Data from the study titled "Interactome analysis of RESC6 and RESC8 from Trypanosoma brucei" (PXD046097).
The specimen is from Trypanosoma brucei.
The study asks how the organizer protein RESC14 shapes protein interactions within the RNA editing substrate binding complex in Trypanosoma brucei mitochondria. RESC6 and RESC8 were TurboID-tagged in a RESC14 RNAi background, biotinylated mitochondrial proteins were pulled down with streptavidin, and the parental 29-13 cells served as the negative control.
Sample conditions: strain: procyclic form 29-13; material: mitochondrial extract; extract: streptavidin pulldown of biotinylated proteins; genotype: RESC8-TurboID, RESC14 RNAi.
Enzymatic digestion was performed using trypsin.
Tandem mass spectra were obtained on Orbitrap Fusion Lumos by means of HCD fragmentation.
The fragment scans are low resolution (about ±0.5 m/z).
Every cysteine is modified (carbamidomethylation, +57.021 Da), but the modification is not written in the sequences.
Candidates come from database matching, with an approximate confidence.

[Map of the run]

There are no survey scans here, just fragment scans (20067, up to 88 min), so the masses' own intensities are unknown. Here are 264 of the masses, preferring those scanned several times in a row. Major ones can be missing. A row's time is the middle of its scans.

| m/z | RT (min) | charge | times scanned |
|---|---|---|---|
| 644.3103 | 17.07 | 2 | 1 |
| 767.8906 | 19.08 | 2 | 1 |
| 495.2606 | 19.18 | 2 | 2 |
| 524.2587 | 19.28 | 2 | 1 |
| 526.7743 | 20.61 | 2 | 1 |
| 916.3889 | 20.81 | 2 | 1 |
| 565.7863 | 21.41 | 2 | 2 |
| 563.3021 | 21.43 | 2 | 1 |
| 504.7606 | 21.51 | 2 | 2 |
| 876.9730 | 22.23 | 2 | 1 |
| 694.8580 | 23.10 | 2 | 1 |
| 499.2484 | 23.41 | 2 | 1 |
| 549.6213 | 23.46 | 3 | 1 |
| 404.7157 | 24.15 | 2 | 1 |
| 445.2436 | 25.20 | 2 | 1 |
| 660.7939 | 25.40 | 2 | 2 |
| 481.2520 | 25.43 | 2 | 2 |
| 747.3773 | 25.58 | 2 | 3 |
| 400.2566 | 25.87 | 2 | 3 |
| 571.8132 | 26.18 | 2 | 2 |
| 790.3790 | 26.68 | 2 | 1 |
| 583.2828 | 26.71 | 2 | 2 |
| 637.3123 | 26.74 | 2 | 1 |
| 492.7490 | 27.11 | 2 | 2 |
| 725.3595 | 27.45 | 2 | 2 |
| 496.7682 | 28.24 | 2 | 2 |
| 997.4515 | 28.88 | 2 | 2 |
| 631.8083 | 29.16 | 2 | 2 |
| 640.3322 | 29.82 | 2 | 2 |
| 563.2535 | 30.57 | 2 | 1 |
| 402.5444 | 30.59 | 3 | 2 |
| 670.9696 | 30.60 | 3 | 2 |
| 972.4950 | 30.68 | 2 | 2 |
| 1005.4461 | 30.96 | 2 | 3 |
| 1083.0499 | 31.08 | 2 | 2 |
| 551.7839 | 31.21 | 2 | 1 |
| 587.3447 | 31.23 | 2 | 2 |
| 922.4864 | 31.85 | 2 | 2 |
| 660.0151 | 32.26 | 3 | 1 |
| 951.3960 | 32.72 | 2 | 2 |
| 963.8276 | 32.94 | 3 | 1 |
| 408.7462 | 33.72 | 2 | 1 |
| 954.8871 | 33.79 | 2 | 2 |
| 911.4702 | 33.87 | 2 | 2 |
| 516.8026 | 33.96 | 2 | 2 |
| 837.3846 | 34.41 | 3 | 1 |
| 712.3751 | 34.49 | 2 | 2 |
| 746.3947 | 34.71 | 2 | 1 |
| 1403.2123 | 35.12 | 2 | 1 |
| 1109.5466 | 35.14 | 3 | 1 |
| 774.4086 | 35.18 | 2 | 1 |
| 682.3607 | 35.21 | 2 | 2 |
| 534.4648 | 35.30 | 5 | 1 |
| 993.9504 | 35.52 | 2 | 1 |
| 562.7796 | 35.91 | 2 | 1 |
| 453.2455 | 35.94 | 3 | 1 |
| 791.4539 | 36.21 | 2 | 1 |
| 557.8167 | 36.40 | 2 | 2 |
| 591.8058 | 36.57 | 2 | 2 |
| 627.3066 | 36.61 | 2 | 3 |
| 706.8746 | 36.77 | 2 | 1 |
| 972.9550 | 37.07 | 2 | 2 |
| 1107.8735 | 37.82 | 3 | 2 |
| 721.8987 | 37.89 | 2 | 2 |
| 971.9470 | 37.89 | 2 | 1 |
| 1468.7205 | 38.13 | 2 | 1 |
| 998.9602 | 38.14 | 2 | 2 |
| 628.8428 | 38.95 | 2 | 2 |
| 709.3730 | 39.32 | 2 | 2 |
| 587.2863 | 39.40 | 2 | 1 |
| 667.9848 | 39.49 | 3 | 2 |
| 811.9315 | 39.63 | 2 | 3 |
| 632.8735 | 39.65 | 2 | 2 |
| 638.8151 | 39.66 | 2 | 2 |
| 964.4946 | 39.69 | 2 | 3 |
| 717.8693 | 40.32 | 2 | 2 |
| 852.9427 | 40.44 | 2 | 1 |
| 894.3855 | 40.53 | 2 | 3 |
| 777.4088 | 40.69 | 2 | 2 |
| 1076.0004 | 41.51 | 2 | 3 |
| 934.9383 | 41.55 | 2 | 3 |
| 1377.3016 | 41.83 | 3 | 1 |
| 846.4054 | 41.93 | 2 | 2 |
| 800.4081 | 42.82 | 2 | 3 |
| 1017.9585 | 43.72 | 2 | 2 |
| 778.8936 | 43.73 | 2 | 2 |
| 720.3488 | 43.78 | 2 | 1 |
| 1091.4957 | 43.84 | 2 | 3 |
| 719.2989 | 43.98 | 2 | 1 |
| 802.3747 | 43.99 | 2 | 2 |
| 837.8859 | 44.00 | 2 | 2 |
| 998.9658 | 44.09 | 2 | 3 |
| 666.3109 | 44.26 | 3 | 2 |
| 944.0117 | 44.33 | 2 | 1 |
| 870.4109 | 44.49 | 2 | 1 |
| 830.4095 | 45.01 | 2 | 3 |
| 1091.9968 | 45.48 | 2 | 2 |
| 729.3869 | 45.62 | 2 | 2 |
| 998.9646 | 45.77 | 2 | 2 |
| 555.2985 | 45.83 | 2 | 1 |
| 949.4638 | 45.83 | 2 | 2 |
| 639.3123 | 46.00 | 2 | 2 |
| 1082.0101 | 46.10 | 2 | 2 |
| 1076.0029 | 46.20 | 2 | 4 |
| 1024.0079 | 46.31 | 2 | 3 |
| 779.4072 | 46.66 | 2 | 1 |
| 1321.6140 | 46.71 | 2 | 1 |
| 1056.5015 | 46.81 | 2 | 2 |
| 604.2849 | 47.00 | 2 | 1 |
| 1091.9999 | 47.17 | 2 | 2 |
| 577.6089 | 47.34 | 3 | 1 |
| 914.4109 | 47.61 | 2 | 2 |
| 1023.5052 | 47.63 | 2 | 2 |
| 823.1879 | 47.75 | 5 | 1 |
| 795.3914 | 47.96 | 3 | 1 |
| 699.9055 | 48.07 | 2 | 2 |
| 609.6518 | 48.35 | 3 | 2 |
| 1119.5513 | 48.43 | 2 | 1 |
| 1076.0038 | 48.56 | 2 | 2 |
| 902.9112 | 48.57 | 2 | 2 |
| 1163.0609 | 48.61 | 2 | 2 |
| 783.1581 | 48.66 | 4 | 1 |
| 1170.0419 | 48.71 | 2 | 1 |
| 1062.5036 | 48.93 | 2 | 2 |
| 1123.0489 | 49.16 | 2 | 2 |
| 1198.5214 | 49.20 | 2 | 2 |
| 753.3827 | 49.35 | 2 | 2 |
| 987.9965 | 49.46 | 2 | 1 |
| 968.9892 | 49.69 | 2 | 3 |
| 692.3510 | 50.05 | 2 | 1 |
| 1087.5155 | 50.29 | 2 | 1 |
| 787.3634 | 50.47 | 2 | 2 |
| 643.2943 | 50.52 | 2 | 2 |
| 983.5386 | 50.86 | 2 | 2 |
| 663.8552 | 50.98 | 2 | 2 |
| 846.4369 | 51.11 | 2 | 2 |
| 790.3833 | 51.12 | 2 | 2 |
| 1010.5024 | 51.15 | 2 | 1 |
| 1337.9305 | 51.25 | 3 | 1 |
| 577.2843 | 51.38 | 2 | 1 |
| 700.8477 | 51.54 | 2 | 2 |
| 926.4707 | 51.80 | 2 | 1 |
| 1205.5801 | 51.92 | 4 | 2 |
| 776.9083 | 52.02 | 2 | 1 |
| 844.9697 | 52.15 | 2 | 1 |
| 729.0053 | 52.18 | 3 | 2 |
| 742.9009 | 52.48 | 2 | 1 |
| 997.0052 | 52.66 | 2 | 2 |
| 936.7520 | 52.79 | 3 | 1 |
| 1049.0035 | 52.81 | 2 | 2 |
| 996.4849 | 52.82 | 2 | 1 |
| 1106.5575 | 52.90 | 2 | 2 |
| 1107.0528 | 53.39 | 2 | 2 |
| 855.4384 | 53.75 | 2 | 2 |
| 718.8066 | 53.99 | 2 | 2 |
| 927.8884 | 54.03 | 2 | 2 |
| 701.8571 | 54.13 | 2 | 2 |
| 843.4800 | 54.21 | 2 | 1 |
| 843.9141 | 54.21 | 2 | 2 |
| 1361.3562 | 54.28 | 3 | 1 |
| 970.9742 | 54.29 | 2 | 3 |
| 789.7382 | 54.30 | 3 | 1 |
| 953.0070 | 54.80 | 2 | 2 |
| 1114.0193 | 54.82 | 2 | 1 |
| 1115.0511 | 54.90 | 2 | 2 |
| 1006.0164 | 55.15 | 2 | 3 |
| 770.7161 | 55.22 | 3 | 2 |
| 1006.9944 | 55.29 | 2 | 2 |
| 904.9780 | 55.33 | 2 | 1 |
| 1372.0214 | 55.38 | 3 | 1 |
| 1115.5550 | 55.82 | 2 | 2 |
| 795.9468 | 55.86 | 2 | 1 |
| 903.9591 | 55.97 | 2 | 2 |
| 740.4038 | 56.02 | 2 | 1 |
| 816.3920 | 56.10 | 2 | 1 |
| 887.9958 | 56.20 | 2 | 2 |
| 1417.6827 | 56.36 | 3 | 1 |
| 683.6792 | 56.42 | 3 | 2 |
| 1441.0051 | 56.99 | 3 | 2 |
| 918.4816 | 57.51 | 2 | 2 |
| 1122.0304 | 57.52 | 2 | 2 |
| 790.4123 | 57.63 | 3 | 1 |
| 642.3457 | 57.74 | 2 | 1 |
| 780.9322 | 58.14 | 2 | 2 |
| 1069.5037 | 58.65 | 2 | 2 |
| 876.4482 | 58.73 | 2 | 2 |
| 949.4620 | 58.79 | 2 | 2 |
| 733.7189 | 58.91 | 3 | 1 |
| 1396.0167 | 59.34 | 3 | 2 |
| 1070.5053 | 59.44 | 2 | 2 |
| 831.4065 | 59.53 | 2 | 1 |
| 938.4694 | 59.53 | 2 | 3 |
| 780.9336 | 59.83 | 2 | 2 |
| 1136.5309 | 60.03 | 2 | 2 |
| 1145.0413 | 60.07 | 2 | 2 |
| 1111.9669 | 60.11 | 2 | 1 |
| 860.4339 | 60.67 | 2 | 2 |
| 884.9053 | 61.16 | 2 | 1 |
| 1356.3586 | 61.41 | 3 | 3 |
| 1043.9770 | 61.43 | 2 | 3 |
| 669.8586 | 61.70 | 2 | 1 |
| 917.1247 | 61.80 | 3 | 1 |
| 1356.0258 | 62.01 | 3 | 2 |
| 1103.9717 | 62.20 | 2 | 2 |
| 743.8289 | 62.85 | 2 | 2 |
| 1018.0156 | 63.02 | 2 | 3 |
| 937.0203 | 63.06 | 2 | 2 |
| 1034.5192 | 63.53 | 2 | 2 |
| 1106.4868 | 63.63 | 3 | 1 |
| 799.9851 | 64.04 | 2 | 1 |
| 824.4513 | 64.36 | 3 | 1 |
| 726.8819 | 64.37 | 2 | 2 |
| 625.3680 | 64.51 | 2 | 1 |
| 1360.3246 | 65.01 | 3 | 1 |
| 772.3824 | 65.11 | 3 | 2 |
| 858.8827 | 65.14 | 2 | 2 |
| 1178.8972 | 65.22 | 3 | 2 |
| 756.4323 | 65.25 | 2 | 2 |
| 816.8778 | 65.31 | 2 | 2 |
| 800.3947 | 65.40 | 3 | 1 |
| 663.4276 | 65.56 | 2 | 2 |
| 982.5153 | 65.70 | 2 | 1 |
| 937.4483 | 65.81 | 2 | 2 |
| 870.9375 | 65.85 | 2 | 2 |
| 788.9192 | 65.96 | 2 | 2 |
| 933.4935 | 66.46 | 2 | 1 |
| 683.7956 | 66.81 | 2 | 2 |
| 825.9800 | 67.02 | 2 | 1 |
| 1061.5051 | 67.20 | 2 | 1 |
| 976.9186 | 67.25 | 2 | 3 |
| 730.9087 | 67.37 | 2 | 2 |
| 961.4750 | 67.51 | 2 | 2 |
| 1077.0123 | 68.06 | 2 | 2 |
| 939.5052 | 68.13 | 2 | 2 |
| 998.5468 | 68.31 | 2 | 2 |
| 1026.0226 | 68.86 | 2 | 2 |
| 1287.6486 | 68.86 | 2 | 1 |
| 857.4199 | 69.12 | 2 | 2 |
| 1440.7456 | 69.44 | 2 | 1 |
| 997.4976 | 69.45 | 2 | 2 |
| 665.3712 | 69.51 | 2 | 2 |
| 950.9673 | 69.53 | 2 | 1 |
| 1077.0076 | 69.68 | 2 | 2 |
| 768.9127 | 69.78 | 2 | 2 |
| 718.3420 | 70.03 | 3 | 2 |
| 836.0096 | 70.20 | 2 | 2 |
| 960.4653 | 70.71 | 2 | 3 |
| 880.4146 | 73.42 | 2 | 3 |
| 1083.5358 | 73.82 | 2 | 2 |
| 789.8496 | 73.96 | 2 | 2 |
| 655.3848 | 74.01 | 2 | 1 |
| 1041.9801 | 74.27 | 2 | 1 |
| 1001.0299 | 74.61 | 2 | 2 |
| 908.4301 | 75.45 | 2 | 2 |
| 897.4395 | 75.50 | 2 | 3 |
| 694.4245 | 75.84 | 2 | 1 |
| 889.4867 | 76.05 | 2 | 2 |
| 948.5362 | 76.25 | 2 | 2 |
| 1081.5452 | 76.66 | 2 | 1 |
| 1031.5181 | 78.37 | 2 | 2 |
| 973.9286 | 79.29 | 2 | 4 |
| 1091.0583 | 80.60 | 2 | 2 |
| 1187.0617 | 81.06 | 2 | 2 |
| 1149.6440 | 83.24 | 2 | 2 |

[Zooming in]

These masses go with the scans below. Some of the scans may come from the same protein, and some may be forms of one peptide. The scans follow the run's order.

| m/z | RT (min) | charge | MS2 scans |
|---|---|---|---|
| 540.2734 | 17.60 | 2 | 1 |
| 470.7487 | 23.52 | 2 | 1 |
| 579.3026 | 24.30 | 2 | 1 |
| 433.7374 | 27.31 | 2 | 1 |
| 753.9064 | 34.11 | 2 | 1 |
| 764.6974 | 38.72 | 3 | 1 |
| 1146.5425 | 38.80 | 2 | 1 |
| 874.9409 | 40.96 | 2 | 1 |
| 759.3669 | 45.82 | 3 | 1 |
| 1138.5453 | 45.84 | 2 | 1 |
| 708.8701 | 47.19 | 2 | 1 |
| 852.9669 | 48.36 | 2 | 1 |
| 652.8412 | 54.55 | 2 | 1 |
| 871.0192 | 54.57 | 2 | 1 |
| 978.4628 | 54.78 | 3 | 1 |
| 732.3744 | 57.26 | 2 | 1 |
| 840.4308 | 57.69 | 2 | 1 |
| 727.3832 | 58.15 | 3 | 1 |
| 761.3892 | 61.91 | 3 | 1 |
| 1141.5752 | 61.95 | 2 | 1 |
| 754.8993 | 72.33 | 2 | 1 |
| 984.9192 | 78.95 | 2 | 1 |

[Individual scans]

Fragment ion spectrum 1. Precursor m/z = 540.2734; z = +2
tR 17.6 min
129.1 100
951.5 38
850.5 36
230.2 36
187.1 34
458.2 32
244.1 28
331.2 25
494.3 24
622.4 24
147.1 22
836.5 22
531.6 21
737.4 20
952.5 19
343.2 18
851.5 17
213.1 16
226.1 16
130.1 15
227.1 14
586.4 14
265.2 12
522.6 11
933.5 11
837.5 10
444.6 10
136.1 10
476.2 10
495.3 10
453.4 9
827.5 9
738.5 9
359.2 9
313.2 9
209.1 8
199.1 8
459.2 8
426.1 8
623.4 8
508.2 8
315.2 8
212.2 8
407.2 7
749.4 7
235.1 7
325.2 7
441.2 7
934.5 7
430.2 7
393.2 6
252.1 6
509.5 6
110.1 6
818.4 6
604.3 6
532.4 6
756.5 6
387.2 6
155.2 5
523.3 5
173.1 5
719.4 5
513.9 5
Matched peaks: none
Sequence: no peptide assigned

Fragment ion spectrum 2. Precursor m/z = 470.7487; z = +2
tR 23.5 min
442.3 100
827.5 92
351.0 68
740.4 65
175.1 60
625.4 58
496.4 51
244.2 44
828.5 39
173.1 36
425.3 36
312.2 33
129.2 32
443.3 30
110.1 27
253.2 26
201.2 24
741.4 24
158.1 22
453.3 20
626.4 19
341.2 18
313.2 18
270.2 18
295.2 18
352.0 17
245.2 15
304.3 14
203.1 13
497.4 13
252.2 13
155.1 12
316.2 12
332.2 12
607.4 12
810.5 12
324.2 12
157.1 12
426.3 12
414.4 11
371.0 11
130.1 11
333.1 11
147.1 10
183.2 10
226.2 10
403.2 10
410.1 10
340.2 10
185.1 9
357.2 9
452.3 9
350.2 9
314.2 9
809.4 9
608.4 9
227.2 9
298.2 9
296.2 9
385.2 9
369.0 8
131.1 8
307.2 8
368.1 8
Matched peaks: 110.1: imm H, 158.1: y(1)-NH3, 173.1: a(2), 175.1: y(1), 183.2: b(2)-H2O, 201.2: b(2), 295.2: y(2)-NH3, 298.2: b(3)-H2O, 312.2: y(2), 316.2: b(3), 371.0: y(6)++, 414.4: y(7)++, 425.3: y(3), 426.3: y(3) M+1, 496.4: y(4), 497.4: y(4) M+1, 607.4: y(5)-H2O, 625.4: y(5), 626.4: y(5) M+1, 740.4: y(6), 741.4: y(6) M+1, 809.4: y(7)-H2O, 810.5: y(7)-NH3, 827.5: y(7), 828.5: y(7) M+1
Sequence: LSDEALHR (very high)

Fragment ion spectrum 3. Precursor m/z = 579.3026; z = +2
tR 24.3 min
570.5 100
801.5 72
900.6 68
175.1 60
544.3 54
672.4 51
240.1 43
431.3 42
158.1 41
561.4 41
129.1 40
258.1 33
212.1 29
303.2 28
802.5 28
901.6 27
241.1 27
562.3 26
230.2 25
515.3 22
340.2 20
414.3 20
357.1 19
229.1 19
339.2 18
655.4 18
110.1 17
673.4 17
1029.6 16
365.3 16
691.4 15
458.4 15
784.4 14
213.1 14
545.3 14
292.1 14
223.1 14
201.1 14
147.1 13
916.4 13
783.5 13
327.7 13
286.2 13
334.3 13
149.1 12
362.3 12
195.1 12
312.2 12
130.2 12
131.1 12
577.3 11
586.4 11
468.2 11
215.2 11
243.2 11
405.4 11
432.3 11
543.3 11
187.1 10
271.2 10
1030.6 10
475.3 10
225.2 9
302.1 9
Matched peaks: 158.1: y(1)-NH3, 175.1: y(1), 230.2: a(2), 240.1: b(2)-H2O, 258.1: b(2), 286.2: y(2)-NH3, 303.2: y(2), 339.2: b(3)-H2O, 340.2: b(3)-NH3, 357.1: b(3), 414.3: y(3)-NH3, 431.3: y(3), 432.3: y(3) M+1, 468.2: b(4)-H2O, 515.3: y(8)++, 544.3: y(4), 545.3: y(4) M+1, 570.5: p-H2O++, 655.4: y(5)-NH3, 672.4: y(5), 673.4: y(5) M+1, 783.5: y(6)-H2O, 784.4: y(6)-NH3, 801.5: y(6), 802.5: y(6) M+1, 900.6: y(7), 901.6: y(7) M+1, 1029.6: y(8), 1030.6: y(8) M+1
Sequence: QEVEQLQQR (very high)

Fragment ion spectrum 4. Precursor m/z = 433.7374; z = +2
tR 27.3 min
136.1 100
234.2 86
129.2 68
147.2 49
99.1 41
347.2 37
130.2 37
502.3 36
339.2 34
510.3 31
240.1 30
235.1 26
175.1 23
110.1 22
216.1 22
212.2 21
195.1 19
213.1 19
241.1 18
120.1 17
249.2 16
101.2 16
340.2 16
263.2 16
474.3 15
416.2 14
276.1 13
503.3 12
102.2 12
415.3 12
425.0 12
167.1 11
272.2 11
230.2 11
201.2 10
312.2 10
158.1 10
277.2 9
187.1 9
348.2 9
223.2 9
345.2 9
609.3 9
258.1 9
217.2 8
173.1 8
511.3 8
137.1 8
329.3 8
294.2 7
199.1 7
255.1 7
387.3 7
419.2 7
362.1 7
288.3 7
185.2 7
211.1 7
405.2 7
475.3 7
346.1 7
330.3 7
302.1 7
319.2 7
Matched peaks: 101.2: a(1), 129.2: y(1)-H2O, 136.1: imm Y, 147.2: y(1), 216.1: y(2)-H2O, 230.2: a(2), 234.2: y(2), 240.1: b(2)-H2O, 258.1: b(2), 329.3: a(3) or y(3)-H2O, 339.2: b(3)-H2O, 347.2: y(3), 425.0: p-H2O++, 502.3: b(4)-H2O, 510.3: y(4), 511.3: y(4) M+1, 609.3: y(5)
Sequence: QEVYLSK (very high)

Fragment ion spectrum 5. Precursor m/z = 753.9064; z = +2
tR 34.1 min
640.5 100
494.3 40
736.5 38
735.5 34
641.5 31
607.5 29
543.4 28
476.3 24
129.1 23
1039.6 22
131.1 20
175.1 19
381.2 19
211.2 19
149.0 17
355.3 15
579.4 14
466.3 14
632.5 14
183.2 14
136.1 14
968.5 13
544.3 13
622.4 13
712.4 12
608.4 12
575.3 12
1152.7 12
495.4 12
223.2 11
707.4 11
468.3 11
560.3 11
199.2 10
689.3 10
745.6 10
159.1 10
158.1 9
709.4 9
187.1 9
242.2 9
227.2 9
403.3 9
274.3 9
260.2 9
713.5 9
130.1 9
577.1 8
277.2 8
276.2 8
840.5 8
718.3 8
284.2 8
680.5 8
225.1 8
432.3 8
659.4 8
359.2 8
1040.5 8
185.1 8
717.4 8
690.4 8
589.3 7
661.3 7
Matched peaks: 158.1: y(1)-NH3, 175.1: y(1), 199.2: a(2), 227.2: b(2), 274.3: y(2), 355.3: b(3), 403.3: y(3), 468.3: b(4), 575.3: y(5), 577.1: y(10)++, 712.4: y(6), 840.5: y(7), 968.5: y(8), 1039.6: y(9), 1040.5: y(9) M+1, 1152.7: y(10)
Sequence: LLQLAQQHGDEVR (very high)

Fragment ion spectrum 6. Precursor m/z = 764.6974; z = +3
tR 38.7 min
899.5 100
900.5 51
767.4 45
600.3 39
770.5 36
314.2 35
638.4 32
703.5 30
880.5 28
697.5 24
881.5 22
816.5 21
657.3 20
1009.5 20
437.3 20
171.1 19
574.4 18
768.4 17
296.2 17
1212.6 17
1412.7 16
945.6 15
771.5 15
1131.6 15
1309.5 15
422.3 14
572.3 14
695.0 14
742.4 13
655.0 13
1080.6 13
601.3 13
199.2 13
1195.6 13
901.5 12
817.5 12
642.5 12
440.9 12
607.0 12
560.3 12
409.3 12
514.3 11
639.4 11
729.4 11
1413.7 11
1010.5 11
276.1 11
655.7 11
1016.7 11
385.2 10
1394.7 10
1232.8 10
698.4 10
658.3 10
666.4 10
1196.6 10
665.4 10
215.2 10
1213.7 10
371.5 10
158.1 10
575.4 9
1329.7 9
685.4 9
Matched peaks: 171.1: b(2), 276.1: y(4)++, 409.3: a(4), 422.3: y(3), 437.3: b(4), 440.9: y(7)++, 572.3: a(5), 600.3: b(5), 601.3: b(5) M+1, 607.0: b(11)++, 638.4: y(5), 642.5: b(12)++, 657.3: b(6), 658.3: b(6) M+1, 697.5: y(12)++, 742.4: a(7), 767.4: y(6), 768.4: y(6) M+1, 770.5: b(7), 771.5: b(7) M+1, 880.5: y(7), 899.5: b(8), 900.5: b(8) M+1, 1009.5: y(8), 1010.5: y(8) M+1, 1080.6: y(9), 1195.6: y(10), 1196.6: y(10) M+1, 1212.6: b(11), 1213.7: b(11) M+1, 1394.7: b(13)-H2O, 1412.7: b(13), 1413.7: b(13) M+1
Sequence: GLEHYGLEPTDAEIESEM[+15.9949]KK (very high)

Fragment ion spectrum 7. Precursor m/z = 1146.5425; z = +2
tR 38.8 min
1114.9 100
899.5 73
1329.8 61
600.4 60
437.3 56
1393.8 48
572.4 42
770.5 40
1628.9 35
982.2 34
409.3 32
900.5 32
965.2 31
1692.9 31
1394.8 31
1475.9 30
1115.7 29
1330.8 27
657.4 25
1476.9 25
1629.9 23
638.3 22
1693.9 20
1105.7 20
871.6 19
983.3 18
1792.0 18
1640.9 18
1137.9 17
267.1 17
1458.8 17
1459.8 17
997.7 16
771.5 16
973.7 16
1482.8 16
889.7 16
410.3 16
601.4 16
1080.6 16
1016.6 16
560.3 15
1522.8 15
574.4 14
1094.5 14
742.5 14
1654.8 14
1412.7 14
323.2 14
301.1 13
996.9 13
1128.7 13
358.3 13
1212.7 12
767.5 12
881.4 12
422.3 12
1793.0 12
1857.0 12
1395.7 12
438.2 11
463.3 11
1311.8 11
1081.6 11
Same neutral mass as scan 6, in a different charge state and at about the same time. Recurring here: scan 6's b(7), b(8), b(11), b(13), y(3), y(5), y(6) and y(9).
Matched peaks: 409.3: a(4), 422.3: y(3), 437.3: b(4), 438.2: b(4) M+1, 572.4: a(5), 600.4: b(5), 601.4: b(5) M+1, 638.3: y(5), 657.4: b(6), 742.5: a(7), 767.5: y(6), 770.5: b(7), 771.5: b(7) M+1, 871.6: a(8), 881.4: b(8)-H2O, 899.5: b(8), 900.5: b(8) M+1, 1080.6: y(9), 1081.6: y(9) M+1, 1137.9: p-H2O++, 1212.7: b(11), 1393.8: y(12), 1394.8: y(12) M+1, 1412.7: b(13), 1522.8: y(13), 1654.8: b(15), 1692.9: y(15), 1693.9: y(15) M+1
Sequence: GLEHYGLEPTDAEIESEM[+15.9949]KK (very high)

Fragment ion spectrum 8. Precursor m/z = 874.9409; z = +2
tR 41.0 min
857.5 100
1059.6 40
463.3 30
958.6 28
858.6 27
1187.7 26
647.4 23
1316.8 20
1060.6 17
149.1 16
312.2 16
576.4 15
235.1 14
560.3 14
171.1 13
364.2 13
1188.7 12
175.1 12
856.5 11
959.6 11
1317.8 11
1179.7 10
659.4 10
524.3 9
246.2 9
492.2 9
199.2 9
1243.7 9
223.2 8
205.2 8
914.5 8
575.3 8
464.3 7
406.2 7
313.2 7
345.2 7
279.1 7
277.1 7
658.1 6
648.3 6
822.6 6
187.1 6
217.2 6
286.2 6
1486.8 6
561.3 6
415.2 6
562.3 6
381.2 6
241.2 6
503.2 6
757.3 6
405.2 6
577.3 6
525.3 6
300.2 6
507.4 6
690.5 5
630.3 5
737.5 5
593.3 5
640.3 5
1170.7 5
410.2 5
Matched peaks: 171.1: a(2), 175.1: y(1), 199.2: b(2), 246.2: y(2), 286.2: b(3), 405.2: a(4), 406.2: y(3), 415.2: b(4)-H2O, 463.3: y(4), 464.3: y(4) M+1, 562.3: b(5), 576.4: y(5), 577.3: y(5) M+1, 630.3: y(6)-NH3, 647.4: y(6), 648.3: y(6) M+1, 690.5: b(6), 857.5: y(8), 858.6: y(8) M+1, 958.6: y(9), 959.6: y(9) M+1, 1059.6: y(10), 1060.6: y(10) M+1, 1170.7: y(11)-NH3, 1187.7: y(11), 1188.7: y(11) M+1, 1316.8: y(12), 1317.8: y(12) M+1, 1486.8: b(14)-NH3
Sequence: VVSM[+15.9949]EQTTPIALGCAR (very high)

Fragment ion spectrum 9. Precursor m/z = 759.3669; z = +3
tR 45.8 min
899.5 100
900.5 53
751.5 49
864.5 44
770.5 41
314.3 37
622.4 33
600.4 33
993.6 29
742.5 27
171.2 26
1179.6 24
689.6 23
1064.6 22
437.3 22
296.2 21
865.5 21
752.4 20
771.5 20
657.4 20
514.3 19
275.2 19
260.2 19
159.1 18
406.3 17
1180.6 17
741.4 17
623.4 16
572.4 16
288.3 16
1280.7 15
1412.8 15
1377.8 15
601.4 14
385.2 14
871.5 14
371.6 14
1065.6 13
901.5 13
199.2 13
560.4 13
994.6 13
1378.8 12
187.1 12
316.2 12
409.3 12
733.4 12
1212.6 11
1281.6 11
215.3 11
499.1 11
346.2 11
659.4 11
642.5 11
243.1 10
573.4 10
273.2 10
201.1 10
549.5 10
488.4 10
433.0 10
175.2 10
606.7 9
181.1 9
Compared with scan 6, the neutral mass is about 15.99 Da lighter. Shared peaks include that scan's b(4), b(5), b(6), b(7), b(8), b(11), b(12)++ and b(13). Moved by the same mass, divided by the ion's charge: scan 6's y(3) to 406.3, y(5) to 622.4, y(6) to 751.5, y(7) to 864.5, y(7)++ to 433.0.
Matched peaks: 171.2: b(2), 275.2: y(2), 406.3: y(3), 409.3: a(4), 433.0: y(7)++, 437.3: b(4), 499.1: b(9)++, 549.5: b(10)++, 572.4: a(5), 600.4: b(5), 601.4: b(5) M+1, 622.4: y(5), 623.4: y(5) M+1, 642.5: b(12)++, 657.4: b(6), 689.6: y(12)++, 733.4: y(6)-H2O, 742.5: a(7), 751.5: y(6), 770.5: b(7), 771.5: b(7) M+1, 864.5: y(7), 865.5: y(7) M+1, 871.5: b(16)++ or a(8), 899.5: b(8), 900.5: b(8) M+1, 993.6: y(8), 994.6: y(8) M+1, 1064.6: y(9), 1179.6: y(10), 1180.6: y(10) M+1, 1212.6: b(11), 1280.7: y(11), 1281.6: y(11) M+1, 1377.8: y(12), 1378.8: y(12) M+1, 1412.8: b(13)
Sequence: GLEHYGLEPTDAEIESEMKK (very high)

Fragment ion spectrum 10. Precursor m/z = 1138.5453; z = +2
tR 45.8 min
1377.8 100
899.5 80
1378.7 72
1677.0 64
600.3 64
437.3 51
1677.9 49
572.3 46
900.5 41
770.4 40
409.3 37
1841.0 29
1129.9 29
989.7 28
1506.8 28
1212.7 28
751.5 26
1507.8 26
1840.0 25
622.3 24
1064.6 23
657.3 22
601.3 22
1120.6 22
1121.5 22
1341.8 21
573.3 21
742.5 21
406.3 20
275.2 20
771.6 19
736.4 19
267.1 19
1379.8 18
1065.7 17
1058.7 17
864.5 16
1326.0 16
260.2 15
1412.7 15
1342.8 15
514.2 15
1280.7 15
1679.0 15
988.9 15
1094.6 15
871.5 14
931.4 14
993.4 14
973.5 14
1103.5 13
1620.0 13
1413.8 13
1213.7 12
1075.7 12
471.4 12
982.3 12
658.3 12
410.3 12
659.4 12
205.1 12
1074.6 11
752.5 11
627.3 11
The same neutral mass as scan 9, at another charge and at about the same time. Shared peaks include that scan's y(3), y(5), y(6), y(7), y(8), y(9), y(11) and y(12).
Matched peaks: 275.2: y(2), 406.3: y(3), 409.3: a(4), 437.3: b(4), 572.3: a(5), 600.3: b(5), 601.3: b(5) M+1, 622.3: y(5), 657.3: b(6), 658.3: b(6) M+1, 742.5: a(7), 751.5: y(6), 770.4: b(7), 771.6: b(7) M+1, 864.5: y(7), 871.5: a(8) or b(16)++, 899.5: b(8), 900.5: b(8) M+1, 993.4: y(8), 1064.6: y(9), 1065.7: y(9) M+1, 1129.9: p-H2O++, 1212.7: b(11), 1213.7: b(11) M+1, 1280.7: y(11), 1377.8: y(12), 1378.7: y(12) M+1, 1412.7: b(13), 1413.8: b(13) M+1, 1506.8: y(13), 1620.0: y(14), 1677.0: y(15), 1677.9: y(15) M+1, 1840.0: y(16), 1841.0: y(16) M+1
Sequence: GLEHYGLEPTDAEIESEMKK (very high)

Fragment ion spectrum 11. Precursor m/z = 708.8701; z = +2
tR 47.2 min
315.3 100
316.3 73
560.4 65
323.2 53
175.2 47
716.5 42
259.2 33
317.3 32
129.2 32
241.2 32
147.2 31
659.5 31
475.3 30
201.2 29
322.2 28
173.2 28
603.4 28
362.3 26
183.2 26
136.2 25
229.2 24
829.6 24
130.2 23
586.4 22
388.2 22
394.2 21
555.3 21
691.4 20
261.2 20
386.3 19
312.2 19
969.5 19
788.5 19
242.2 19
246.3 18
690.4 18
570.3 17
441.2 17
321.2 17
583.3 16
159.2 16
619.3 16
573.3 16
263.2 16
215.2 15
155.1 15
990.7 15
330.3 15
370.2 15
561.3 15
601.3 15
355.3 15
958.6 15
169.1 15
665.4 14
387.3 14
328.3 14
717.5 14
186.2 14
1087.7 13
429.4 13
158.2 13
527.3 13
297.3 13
Matched peaks: 129.2: y(1)-H2O, 147.2: y(1), 173.2: a(2), 183.2: b(2)-H2O, 201.2: b(2), 261.2: y(2), 312.2: b(3)-H2O, 330.3: b(3), 362.3: y(3), 441.2: b(4)-H2O, 475.3: y(4), 570.3: b(5)-H2O, 586.4: y(5)-NH3, 603.4: y(5), 716.5: y(6), 717.5: y(6) M+1, 829.6: y(7), 958.6: y(8), 1087.7: y(9)
Sequence: EAEEEIIQLTNK (very high)

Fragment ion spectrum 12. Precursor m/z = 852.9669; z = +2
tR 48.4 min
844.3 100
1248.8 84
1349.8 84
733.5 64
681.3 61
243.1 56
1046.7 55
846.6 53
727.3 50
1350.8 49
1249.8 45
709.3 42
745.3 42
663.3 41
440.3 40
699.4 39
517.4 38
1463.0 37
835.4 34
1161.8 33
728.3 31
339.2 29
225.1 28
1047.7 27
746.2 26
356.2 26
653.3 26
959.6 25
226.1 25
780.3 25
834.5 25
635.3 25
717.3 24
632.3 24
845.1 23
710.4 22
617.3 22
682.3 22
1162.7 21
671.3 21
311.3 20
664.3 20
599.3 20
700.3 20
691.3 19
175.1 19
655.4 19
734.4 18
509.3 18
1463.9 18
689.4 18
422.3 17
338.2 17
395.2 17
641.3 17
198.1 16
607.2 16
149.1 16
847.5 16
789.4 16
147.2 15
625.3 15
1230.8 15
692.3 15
Matched peaks: 147.2: y(1), 225.1: b(2)-H2O, 243.1: b(2), 338.2: b(3)-H2O, 339.2: b(3)-NH3, 356.2: b(3), 440.3: b(4)-NH3, 517.4: y(4), 632.3: y(5), 641.3: b(6)-H2O, 733.5: y(6), 734.4: y(6) M+1, 844.3: p-H2O++, 846.6: y(7), 847.5: y(7) M+1, 959.6: y(8), 1046.7: y(9), 1047.7: y(9) M+1, 1161.8: y(10), 1162.7: y(10) M+1, 1230.8: y(11)-H2O, 1248.8: y(11), 1249.8: y(11) M+1, 1349.8: y(12), 1350.8: y(12) M+1, 1463.0: y(13), 1463.9: y(13) M+1
Sequence: QNLTSDSLITDTLRK (very high)

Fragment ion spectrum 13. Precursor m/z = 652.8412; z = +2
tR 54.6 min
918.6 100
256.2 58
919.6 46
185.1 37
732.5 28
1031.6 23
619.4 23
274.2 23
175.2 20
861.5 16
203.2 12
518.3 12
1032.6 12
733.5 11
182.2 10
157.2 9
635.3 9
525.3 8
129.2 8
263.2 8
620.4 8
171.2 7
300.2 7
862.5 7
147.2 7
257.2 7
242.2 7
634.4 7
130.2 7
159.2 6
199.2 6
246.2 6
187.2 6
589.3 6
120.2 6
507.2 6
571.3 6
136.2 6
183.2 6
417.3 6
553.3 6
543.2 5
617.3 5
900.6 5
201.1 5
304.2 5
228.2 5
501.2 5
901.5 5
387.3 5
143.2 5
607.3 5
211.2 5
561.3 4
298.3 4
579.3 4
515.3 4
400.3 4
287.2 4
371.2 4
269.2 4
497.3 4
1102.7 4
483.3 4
Matched peaks: 157.2: y(1)-H2O, 175.2: y(1) or a(2), 185.1: b(2)-H2O, 203.2: b(2), 246.2: a(3), 256.2: b(3)-H2O, 274.2: b(3), 287.2: y(2)-NH3, 304.2: y(2), 387.3: b(4), 400.3: y(3)-NH3, 417.3: y(3), 518.3: y(4), 619.4: y(5), 620.4: y(5) M+1, 732.5: y(6), 733.5: y(6) M+1, 861.5: y(7), 862.5: y(7) M+1, 900.6: y(8)-H2O, 918.6: y(8), 919.6: y(8) M+1, 1031.6: y(9), 1032.6: y(9) M+1, 1102.7: y(10)
Sequence: DSALGELTTLER (very high)

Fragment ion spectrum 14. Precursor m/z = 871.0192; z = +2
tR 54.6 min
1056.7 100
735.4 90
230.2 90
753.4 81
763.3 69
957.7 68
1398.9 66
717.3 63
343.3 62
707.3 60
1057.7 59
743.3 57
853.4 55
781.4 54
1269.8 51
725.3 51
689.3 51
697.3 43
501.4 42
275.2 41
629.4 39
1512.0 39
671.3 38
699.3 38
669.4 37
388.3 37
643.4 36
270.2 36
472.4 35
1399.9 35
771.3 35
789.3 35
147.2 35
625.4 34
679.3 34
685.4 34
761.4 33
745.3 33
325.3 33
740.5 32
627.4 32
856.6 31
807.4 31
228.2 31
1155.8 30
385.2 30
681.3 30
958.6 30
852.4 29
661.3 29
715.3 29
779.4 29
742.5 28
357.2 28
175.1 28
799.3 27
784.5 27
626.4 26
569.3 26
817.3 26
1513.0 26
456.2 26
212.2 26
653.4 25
Matched peaks: 147.2: y(1), 212.2: b(2)-H2O, 230.2: b(2), 275.2: y(3), 325.3: b(3)-H2O, 343.3: b(3), 388.3: y(4), 472.4: b(4), 501.4: y(5), 569.3: b(5)-NH3, 629.4: y(6), 685.4: b(6), 742.5: y(7), 784.5: b(7), 856.6: y(8), 957.7: y(9), 958.6: y(9) M+1, 1056.7: y(10), 1057.7: y(10) M+1, 1155.8: y(11), 1269.8: y(12), 1398.9: y(13), 1399.9: y(13) M+1, 1512.0: y(14), 1513.0: y(14) M+1
Sequence: TKIENVVTNLQLLGAK (very high)

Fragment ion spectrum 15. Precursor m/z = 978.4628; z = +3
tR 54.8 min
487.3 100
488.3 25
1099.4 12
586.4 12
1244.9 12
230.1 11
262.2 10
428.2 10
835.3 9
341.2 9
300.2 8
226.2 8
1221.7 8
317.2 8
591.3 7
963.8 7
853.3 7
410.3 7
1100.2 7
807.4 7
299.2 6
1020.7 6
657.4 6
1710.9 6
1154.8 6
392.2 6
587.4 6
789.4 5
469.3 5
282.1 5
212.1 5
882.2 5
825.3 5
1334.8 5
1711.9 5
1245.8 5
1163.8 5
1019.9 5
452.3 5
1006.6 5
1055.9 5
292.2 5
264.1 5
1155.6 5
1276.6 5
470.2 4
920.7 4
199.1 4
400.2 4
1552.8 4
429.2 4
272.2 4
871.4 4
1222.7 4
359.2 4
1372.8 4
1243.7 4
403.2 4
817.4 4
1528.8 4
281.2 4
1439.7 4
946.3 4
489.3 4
Matched peaks: 199.1: b(2)-H2O, 262.2: y(2), 300.2: b(3)-H2O, 428.2: b(4)-H2O, 469.3: y(4)-H2O, 487.3: y(4), 488.3: y(4) M+1, 586.4: y(5), 587.4: y(5) M+1, 591.3: b(5)-H2O, 657.4: y(6), 807.4: b(7)-NH3, 882.2: y(16)++, 963.8: y(17)++, 1006.6: y(9), 1099.4: y(20)++, 1221.7: y(11), 1222.7: y(11) M+1, 1244.9: y(22)++, 1334.8: y(12), 1528.8: y(14)
Sequence: ESTQYQSALYSFGHLSQGYEAVPQDK (very high)

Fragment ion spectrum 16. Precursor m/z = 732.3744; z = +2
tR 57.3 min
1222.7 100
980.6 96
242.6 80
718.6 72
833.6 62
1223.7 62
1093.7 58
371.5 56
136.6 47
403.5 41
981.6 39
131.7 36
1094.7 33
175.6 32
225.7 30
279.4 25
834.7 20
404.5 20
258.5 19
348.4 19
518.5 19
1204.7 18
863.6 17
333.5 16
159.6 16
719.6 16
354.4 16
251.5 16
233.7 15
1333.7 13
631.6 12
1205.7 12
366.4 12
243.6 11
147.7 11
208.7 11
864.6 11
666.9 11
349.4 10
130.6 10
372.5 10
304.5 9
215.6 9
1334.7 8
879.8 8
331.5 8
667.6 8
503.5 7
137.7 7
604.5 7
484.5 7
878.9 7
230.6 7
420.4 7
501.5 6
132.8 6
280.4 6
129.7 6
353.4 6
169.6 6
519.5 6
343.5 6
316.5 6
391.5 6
Matched peaks: 304.5: y(2), 343.5: a(3), 353.4: b(3)-H2O, 354.4: b(3)-NH3, 371.5: b(3), 372.5: b(3) M+1, 403.5: y(3), 484.5: b(4), 501.5: y(4)-NH3, 518.5: y(4), 519.5: y(4) M+1, 631.6: y(5) or b(5), 718.6: y(6), 719.6: y(6) M+1, 833.6: y(7), 834.7: y(7) M+1, 980.6: y(8), 981.6: y(8) M+1, 1093.7: y(9), 1094.7: y(9) M+1, 1204.7: y(10)-H2O, 1205.7: y(10)-H2O M+1, 1222.7: y(10), 1223.7: y(10) M+1
Sequence: LQELFDSLDVER (very high)

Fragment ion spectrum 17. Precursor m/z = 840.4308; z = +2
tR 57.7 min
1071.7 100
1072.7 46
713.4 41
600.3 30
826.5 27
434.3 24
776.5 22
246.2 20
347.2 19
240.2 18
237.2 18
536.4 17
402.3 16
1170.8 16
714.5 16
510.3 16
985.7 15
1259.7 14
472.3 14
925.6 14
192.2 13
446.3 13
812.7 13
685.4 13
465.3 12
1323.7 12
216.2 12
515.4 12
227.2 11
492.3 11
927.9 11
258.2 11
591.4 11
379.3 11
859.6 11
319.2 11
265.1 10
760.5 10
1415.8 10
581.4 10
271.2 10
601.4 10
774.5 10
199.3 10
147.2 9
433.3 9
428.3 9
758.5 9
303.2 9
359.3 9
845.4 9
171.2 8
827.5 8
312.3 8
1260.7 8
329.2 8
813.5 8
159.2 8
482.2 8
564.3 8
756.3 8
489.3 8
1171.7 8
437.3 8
Matched peaks: 147.2: y(1), 237.2: a(2), 246.2: y(2), 265.1: b(2), 359.3: y(3), 379.3: b(4), 472.3: y(4), 482.2: a(5), 492.3: b(5)-H2O, 510.3: b(5), 536.4: y(9)++, 581.4: a(6), 591.4: b(6)-H2O, 600.3: y(5), 601.4: y(5) M+1, 760.5: y(6), 859.6: y(7), 1071.7: y(9), 1072.7: y(9) M+1, 1170.8: y(10), 1171.7: y(10) M+1, 1415.8: y(13)
Sequence: YTGGMVPDVCQIIVK (very high)

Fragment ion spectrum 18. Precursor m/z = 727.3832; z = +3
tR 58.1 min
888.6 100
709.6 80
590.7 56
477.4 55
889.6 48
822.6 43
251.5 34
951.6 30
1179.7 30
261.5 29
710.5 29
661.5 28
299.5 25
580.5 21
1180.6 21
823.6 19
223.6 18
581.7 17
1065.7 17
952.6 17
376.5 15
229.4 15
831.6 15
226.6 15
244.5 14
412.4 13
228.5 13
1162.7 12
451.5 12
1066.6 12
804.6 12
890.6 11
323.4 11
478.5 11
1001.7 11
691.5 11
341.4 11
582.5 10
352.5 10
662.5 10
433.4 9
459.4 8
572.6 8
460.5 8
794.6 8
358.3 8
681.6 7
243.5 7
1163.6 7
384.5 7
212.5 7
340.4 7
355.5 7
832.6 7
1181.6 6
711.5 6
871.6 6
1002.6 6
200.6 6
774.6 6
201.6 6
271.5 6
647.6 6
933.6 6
Matched peaks: 226.6: b(4)++, 251.5: b(2), 352.5: b(3), 355.5: b(6)++, 358.3: y(3)-H2O, 376.5: y(3), 433.4: b(4)-H2O, 451.5: b(4), 459.4: y(4)-H2O, 477.4: y(4), 478.5: y(4) M+1, 572.6: y(5)-H2O, 580.5: b(5), 590.7: b(10)++, 661.5: y(6), 662.5: y(6) M+1, 681.6: a(6), 691.5: b(6)-H2O, 709.6: b(6), 710.5: b(6) M+1, 774.6: y(7), 794.6: a(7), 804.6: b(7)-H2O, 822.6: b(7), 823.6: b(7) M+1, 831.6: y(8), 832.6: y(8) M+1, 871.6: y(9)-NH3, 888.6: y(9), 889.6: y(9) M+1, 933.6: b(8)-H2O, 951.6: b(8), 952.6: b(8) M+1, 1001.7: y(10), 1002.6: y(10) M+1, 1065.7: b(9), 1066.6: b(9) M+1, 1179.7: b(10), 1180.6: b(10) M+1
Sequence: HLTVEEIENNIGGLAITDNK (very high)

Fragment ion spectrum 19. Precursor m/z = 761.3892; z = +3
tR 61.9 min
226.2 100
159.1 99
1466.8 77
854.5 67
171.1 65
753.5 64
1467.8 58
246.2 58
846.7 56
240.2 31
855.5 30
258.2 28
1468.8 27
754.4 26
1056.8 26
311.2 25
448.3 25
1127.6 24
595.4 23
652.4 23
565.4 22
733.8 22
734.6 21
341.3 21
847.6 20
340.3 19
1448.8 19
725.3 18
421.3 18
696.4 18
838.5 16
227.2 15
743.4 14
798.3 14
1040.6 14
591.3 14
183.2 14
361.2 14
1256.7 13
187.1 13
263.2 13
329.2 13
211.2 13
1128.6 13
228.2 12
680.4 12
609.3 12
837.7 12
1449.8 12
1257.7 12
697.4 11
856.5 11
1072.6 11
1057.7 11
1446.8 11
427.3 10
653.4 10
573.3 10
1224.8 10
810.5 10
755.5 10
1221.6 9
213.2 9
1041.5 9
Matched peaks: 159.1: imm W, 171.1: b(2), 240.2: b(3)-H2O, 246.2: y(2), 258.2: b(3), 311.2: b(4)-H2O, 329.2: b(4), 361.2: y(3), 448.3: y(4), 573.3: b(6)-H2O, 591.3: b(6), 595.4: y(5), 696.4: y(6), 733.8: y(13)++, 753.5: y(7), 754.4: y(7) M+1, 798.3: y(14)++, 837.7: y(15)-H2O++, 846.7: y(15)++, 854.5: y(8), 855.5: y(8) M+1, 1040.6: y(9), 1041.5: y(9) M+1, 1056.8: y(19)++, 1127.6: y(10), 1128.6: y(10) M+1, 1256.7: y(11), 1257.7: y(11) M+1, 1466.8: y(13), 1467.8: y(13) M+1
Sequence: AVSAFDPKPLESWTGTFSDVK (very high)

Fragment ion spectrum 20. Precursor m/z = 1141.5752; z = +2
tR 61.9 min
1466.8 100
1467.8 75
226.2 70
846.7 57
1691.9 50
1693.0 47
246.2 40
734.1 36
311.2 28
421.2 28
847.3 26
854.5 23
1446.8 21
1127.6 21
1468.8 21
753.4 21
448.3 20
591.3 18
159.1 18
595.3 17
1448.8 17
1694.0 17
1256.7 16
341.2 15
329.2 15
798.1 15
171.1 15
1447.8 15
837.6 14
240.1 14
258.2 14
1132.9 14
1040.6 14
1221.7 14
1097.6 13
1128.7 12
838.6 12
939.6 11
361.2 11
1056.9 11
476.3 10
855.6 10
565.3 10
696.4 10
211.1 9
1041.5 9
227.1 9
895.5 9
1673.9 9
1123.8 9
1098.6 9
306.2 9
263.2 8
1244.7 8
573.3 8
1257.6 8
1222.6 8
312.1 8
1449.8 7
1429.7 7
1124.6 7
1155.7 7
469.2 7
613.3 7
Same neutral mass as scan 19, in a different charge state and at about the same time. Shared peaks include scan 19's y(9), y(10), y(11), y(13), y(13)++, y(14)++, y(15)++ and y(19)++.
Matched peaks: 159.1: imm W, 171.1: b(2), 240.1: b(3)-H2O, 246.2: y(2), 258.2: b(3), 311.2: b(4)-H2O, 329.2: b(4), 361.2: y(3), 448.3: y(4), 476.3: b(5), 573.3: b(6)-H2O, 591.3: b(6), 595.3: y(5), 696.4: y(6), 734.1: y(13)++, 753.4: y(7), 798.1: y(14)++, 837.6: y(15)-H2O++ or y(8)-NH3, 846.7: y(15)++, 854.5: y(8), 855.6: y(8) M+1, 895.5: b(9)-H2O, 1040.6: y(9), 1041.5: y(9) M+1, 1056.9: y(19)++, 1127.6: y(10), 1128.7: y(10) M+1, 1132.9: p-H2O++, 1155.7: b(11), 1256.7: y(11), 1257.6: y(11) M+1, 1448.8: y(13)-H2O, 1466.8: y(13), 1467.8: y(13) M+1, 1673.9: y(15)-H2O, 1691.9: y(15), 1693.0: y(15) M+1
Sequence: AVSAFDPKPLESWTGTFSDVK (very high)

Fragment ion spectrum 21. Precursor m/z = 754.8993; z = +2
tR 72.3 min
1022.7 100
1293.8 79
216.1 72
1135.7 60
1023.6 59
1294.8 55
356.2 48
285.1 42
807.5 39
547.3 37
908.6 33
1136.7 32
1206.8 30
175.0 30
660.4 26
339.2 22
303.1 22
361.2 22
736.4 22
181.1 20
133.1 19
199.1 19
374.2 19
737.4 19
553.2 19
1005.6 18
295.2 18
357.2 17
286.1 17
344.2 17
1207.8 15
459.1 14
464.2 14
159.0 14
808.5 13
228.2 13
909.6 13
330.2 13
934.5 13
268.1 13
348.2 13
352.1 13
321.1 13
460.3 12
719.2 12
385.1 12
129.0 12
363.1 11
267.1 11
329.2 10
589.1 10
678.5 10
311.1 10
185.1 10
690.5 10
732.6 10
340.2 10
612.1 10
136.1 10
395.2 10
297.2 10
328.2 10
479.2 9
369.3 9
Matched peaks: 159.0: imm W, 175.0: y(1), 199.1: b(2)-NH3, 216.1: b(2), 303.1: b(3), 344.2: y(2)-NH3, 356.2: b(4)-H2O, 361.2: y(2), 374.2: b(4), 547.3: y(4), 660.4: y(5), 807.5: y(6), 808.5: y(6) M+1, 908.6: y(7), 909.6: y(7) M+1, 934.5: a(9), 1005.6: y(8)-NH3, 1022.7: y(8), 1023.6: y(8) M+1, 1135.7: y(9), 1136.7: y(9) M+1, 1206.8: y(10), 1207.8: y(10) M+1, 1293.8: y(11), 1294.8: y(11) M+1
Sequence: SQSAINTFLSVWR (very high)

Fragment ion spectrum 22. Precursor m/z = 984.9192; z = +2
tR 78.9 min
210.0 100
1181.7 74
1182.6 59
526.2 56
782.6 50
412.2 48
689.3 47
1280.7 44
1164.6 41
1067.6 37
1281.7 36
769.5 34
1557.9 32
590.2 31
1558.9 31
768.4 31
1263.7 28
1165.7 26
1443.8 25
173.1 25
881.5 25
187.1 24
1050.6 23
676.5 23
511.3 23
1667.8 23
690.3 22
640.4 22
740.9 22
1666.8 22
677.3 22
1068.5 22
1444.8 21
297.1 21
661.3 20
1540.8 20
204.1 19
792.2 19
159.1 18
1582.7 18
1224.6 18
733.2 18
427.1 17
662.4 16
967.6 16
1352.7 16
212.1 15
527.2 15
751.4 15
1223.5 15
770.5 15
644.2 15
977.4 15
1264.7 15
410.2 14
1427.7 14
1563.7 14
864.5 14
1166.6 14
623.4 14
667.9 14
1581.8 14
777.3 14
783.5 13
Matched peaks: none
Sequence: none found

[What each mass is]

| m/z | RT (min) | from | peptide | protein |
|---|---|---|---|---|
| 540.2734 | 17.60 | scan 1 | unlabelled | - |
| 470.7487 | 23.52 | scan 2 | LSDEALHR | Methyltransferase (Q385R2) |
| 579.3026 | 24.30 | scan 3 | QEVEQLQQR | Methyltransferase (Q385R2) |
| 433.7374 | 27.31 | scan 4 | QEVYLSK | Procyclic form surface glycoprotein (Q389L7) |
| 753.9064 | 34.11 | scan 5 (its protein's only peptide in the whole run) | LLQLAQQHGDEVR | Tb08.28A12.220 (rests on one peptide) |
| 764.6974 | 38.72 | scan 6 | GLEHYGLEPTDAEIESEM[+15.9949]KK | EF-hand domain-containing protein (Q383U3) |
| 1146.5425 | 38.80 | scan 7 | GLEHYGLEPTDAEIESEM[+15.9949]KK | EF-hand domain-containing protein (Q383U3) |
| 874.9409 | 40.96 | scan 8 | VVSM[+15.9949]EQTTPIALGCAR | 1F7.270 |
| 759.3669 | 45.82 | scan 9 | GLEHYGLEPTDAEIESEMKK | EF-hand domain-containing protein (Q383U3) |
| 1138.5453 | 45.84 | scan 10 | GLEHYGLEPTDAEIESEMKK | EF-hand domain-containing protein (Q383U3) |
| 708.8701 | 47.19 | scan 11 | EAEEEIIQLTNK | 28H13.465 |
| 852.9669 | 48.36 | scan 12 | QNLTSDSLITDTLRK | 1F7.270 |
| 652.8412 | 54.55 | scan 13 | DSALGELTTLER | Tb08.29H22.780 |
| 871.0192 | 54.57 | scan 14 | TKIENVVTNLQLLGAK | Tb08.29H22.780 |
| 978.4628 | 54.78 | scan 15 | ESTQYQSALYSFGHLSQGYEAVPQDK | Procyclic form surface glycoprotein (Q389L7) |
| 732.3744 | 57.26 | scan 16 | LQELFDSLDVER | EF-hand domain-containing protein (Q383U3) |
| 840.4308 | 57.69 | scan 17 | YTGGMVPDVCQIIVK | 1F7.270 |
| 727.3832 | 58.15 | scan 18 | HLTVEEIENNIGGLAITDNK | EF-hand domain-containing protein (Q383U3) |
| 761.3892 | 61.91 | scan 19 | AVSAFDPKPLESWTGTFSDVK | Procyclic form surface glycoprotein (Q389L7) |
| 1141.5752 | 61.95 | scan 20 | AVSAFDPKPLESWTGTFSDVK | Procyclic form surface glycoprotein (Q389L7) |
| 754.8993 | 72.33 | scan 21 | SQSAINTFLSVWR | IC97/Casc1 N-terminal domain-containing protein (Q57ZZ4) |
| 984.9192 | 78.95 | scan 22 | unlabelled | - |

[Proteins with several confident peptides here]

- Scans 2 and 3: 2 peptides of Methyltransferase (Tb11.02.2710, Q385R2). These scans cover residues 696-703 and 803-811 of its 1041 residues.
- Scans 4, 15, 19 and 20: 3 peptides of Procyclic form surface glycoprotein (Tb10.26.0790, Q389L7). These scans cover residues 51-71, 185-191 and 206-231 of its 425 residues.
- Scans 6, 7, 9, 10, 16 and 18: 3 peptides of EF-hand domain-containing protein (Tb11.01.1625, Q383U3). These scans cover residues 14-45 and 60-79 of its 103 residues.
- Scans 8, 12 and 17: 3 peptides of fructose-bisphosphatase (1F7.270, Q586C9). These scans cover residues 4-18, 239-253 and 302-317 of its 332 residues.
- Scans 13 and 14: 2 peptides of Uncharacterized protein (Tb08.29H22.780, Q57VZ5). These scans cover residues 466-477 and 505-520 of its 668 residues.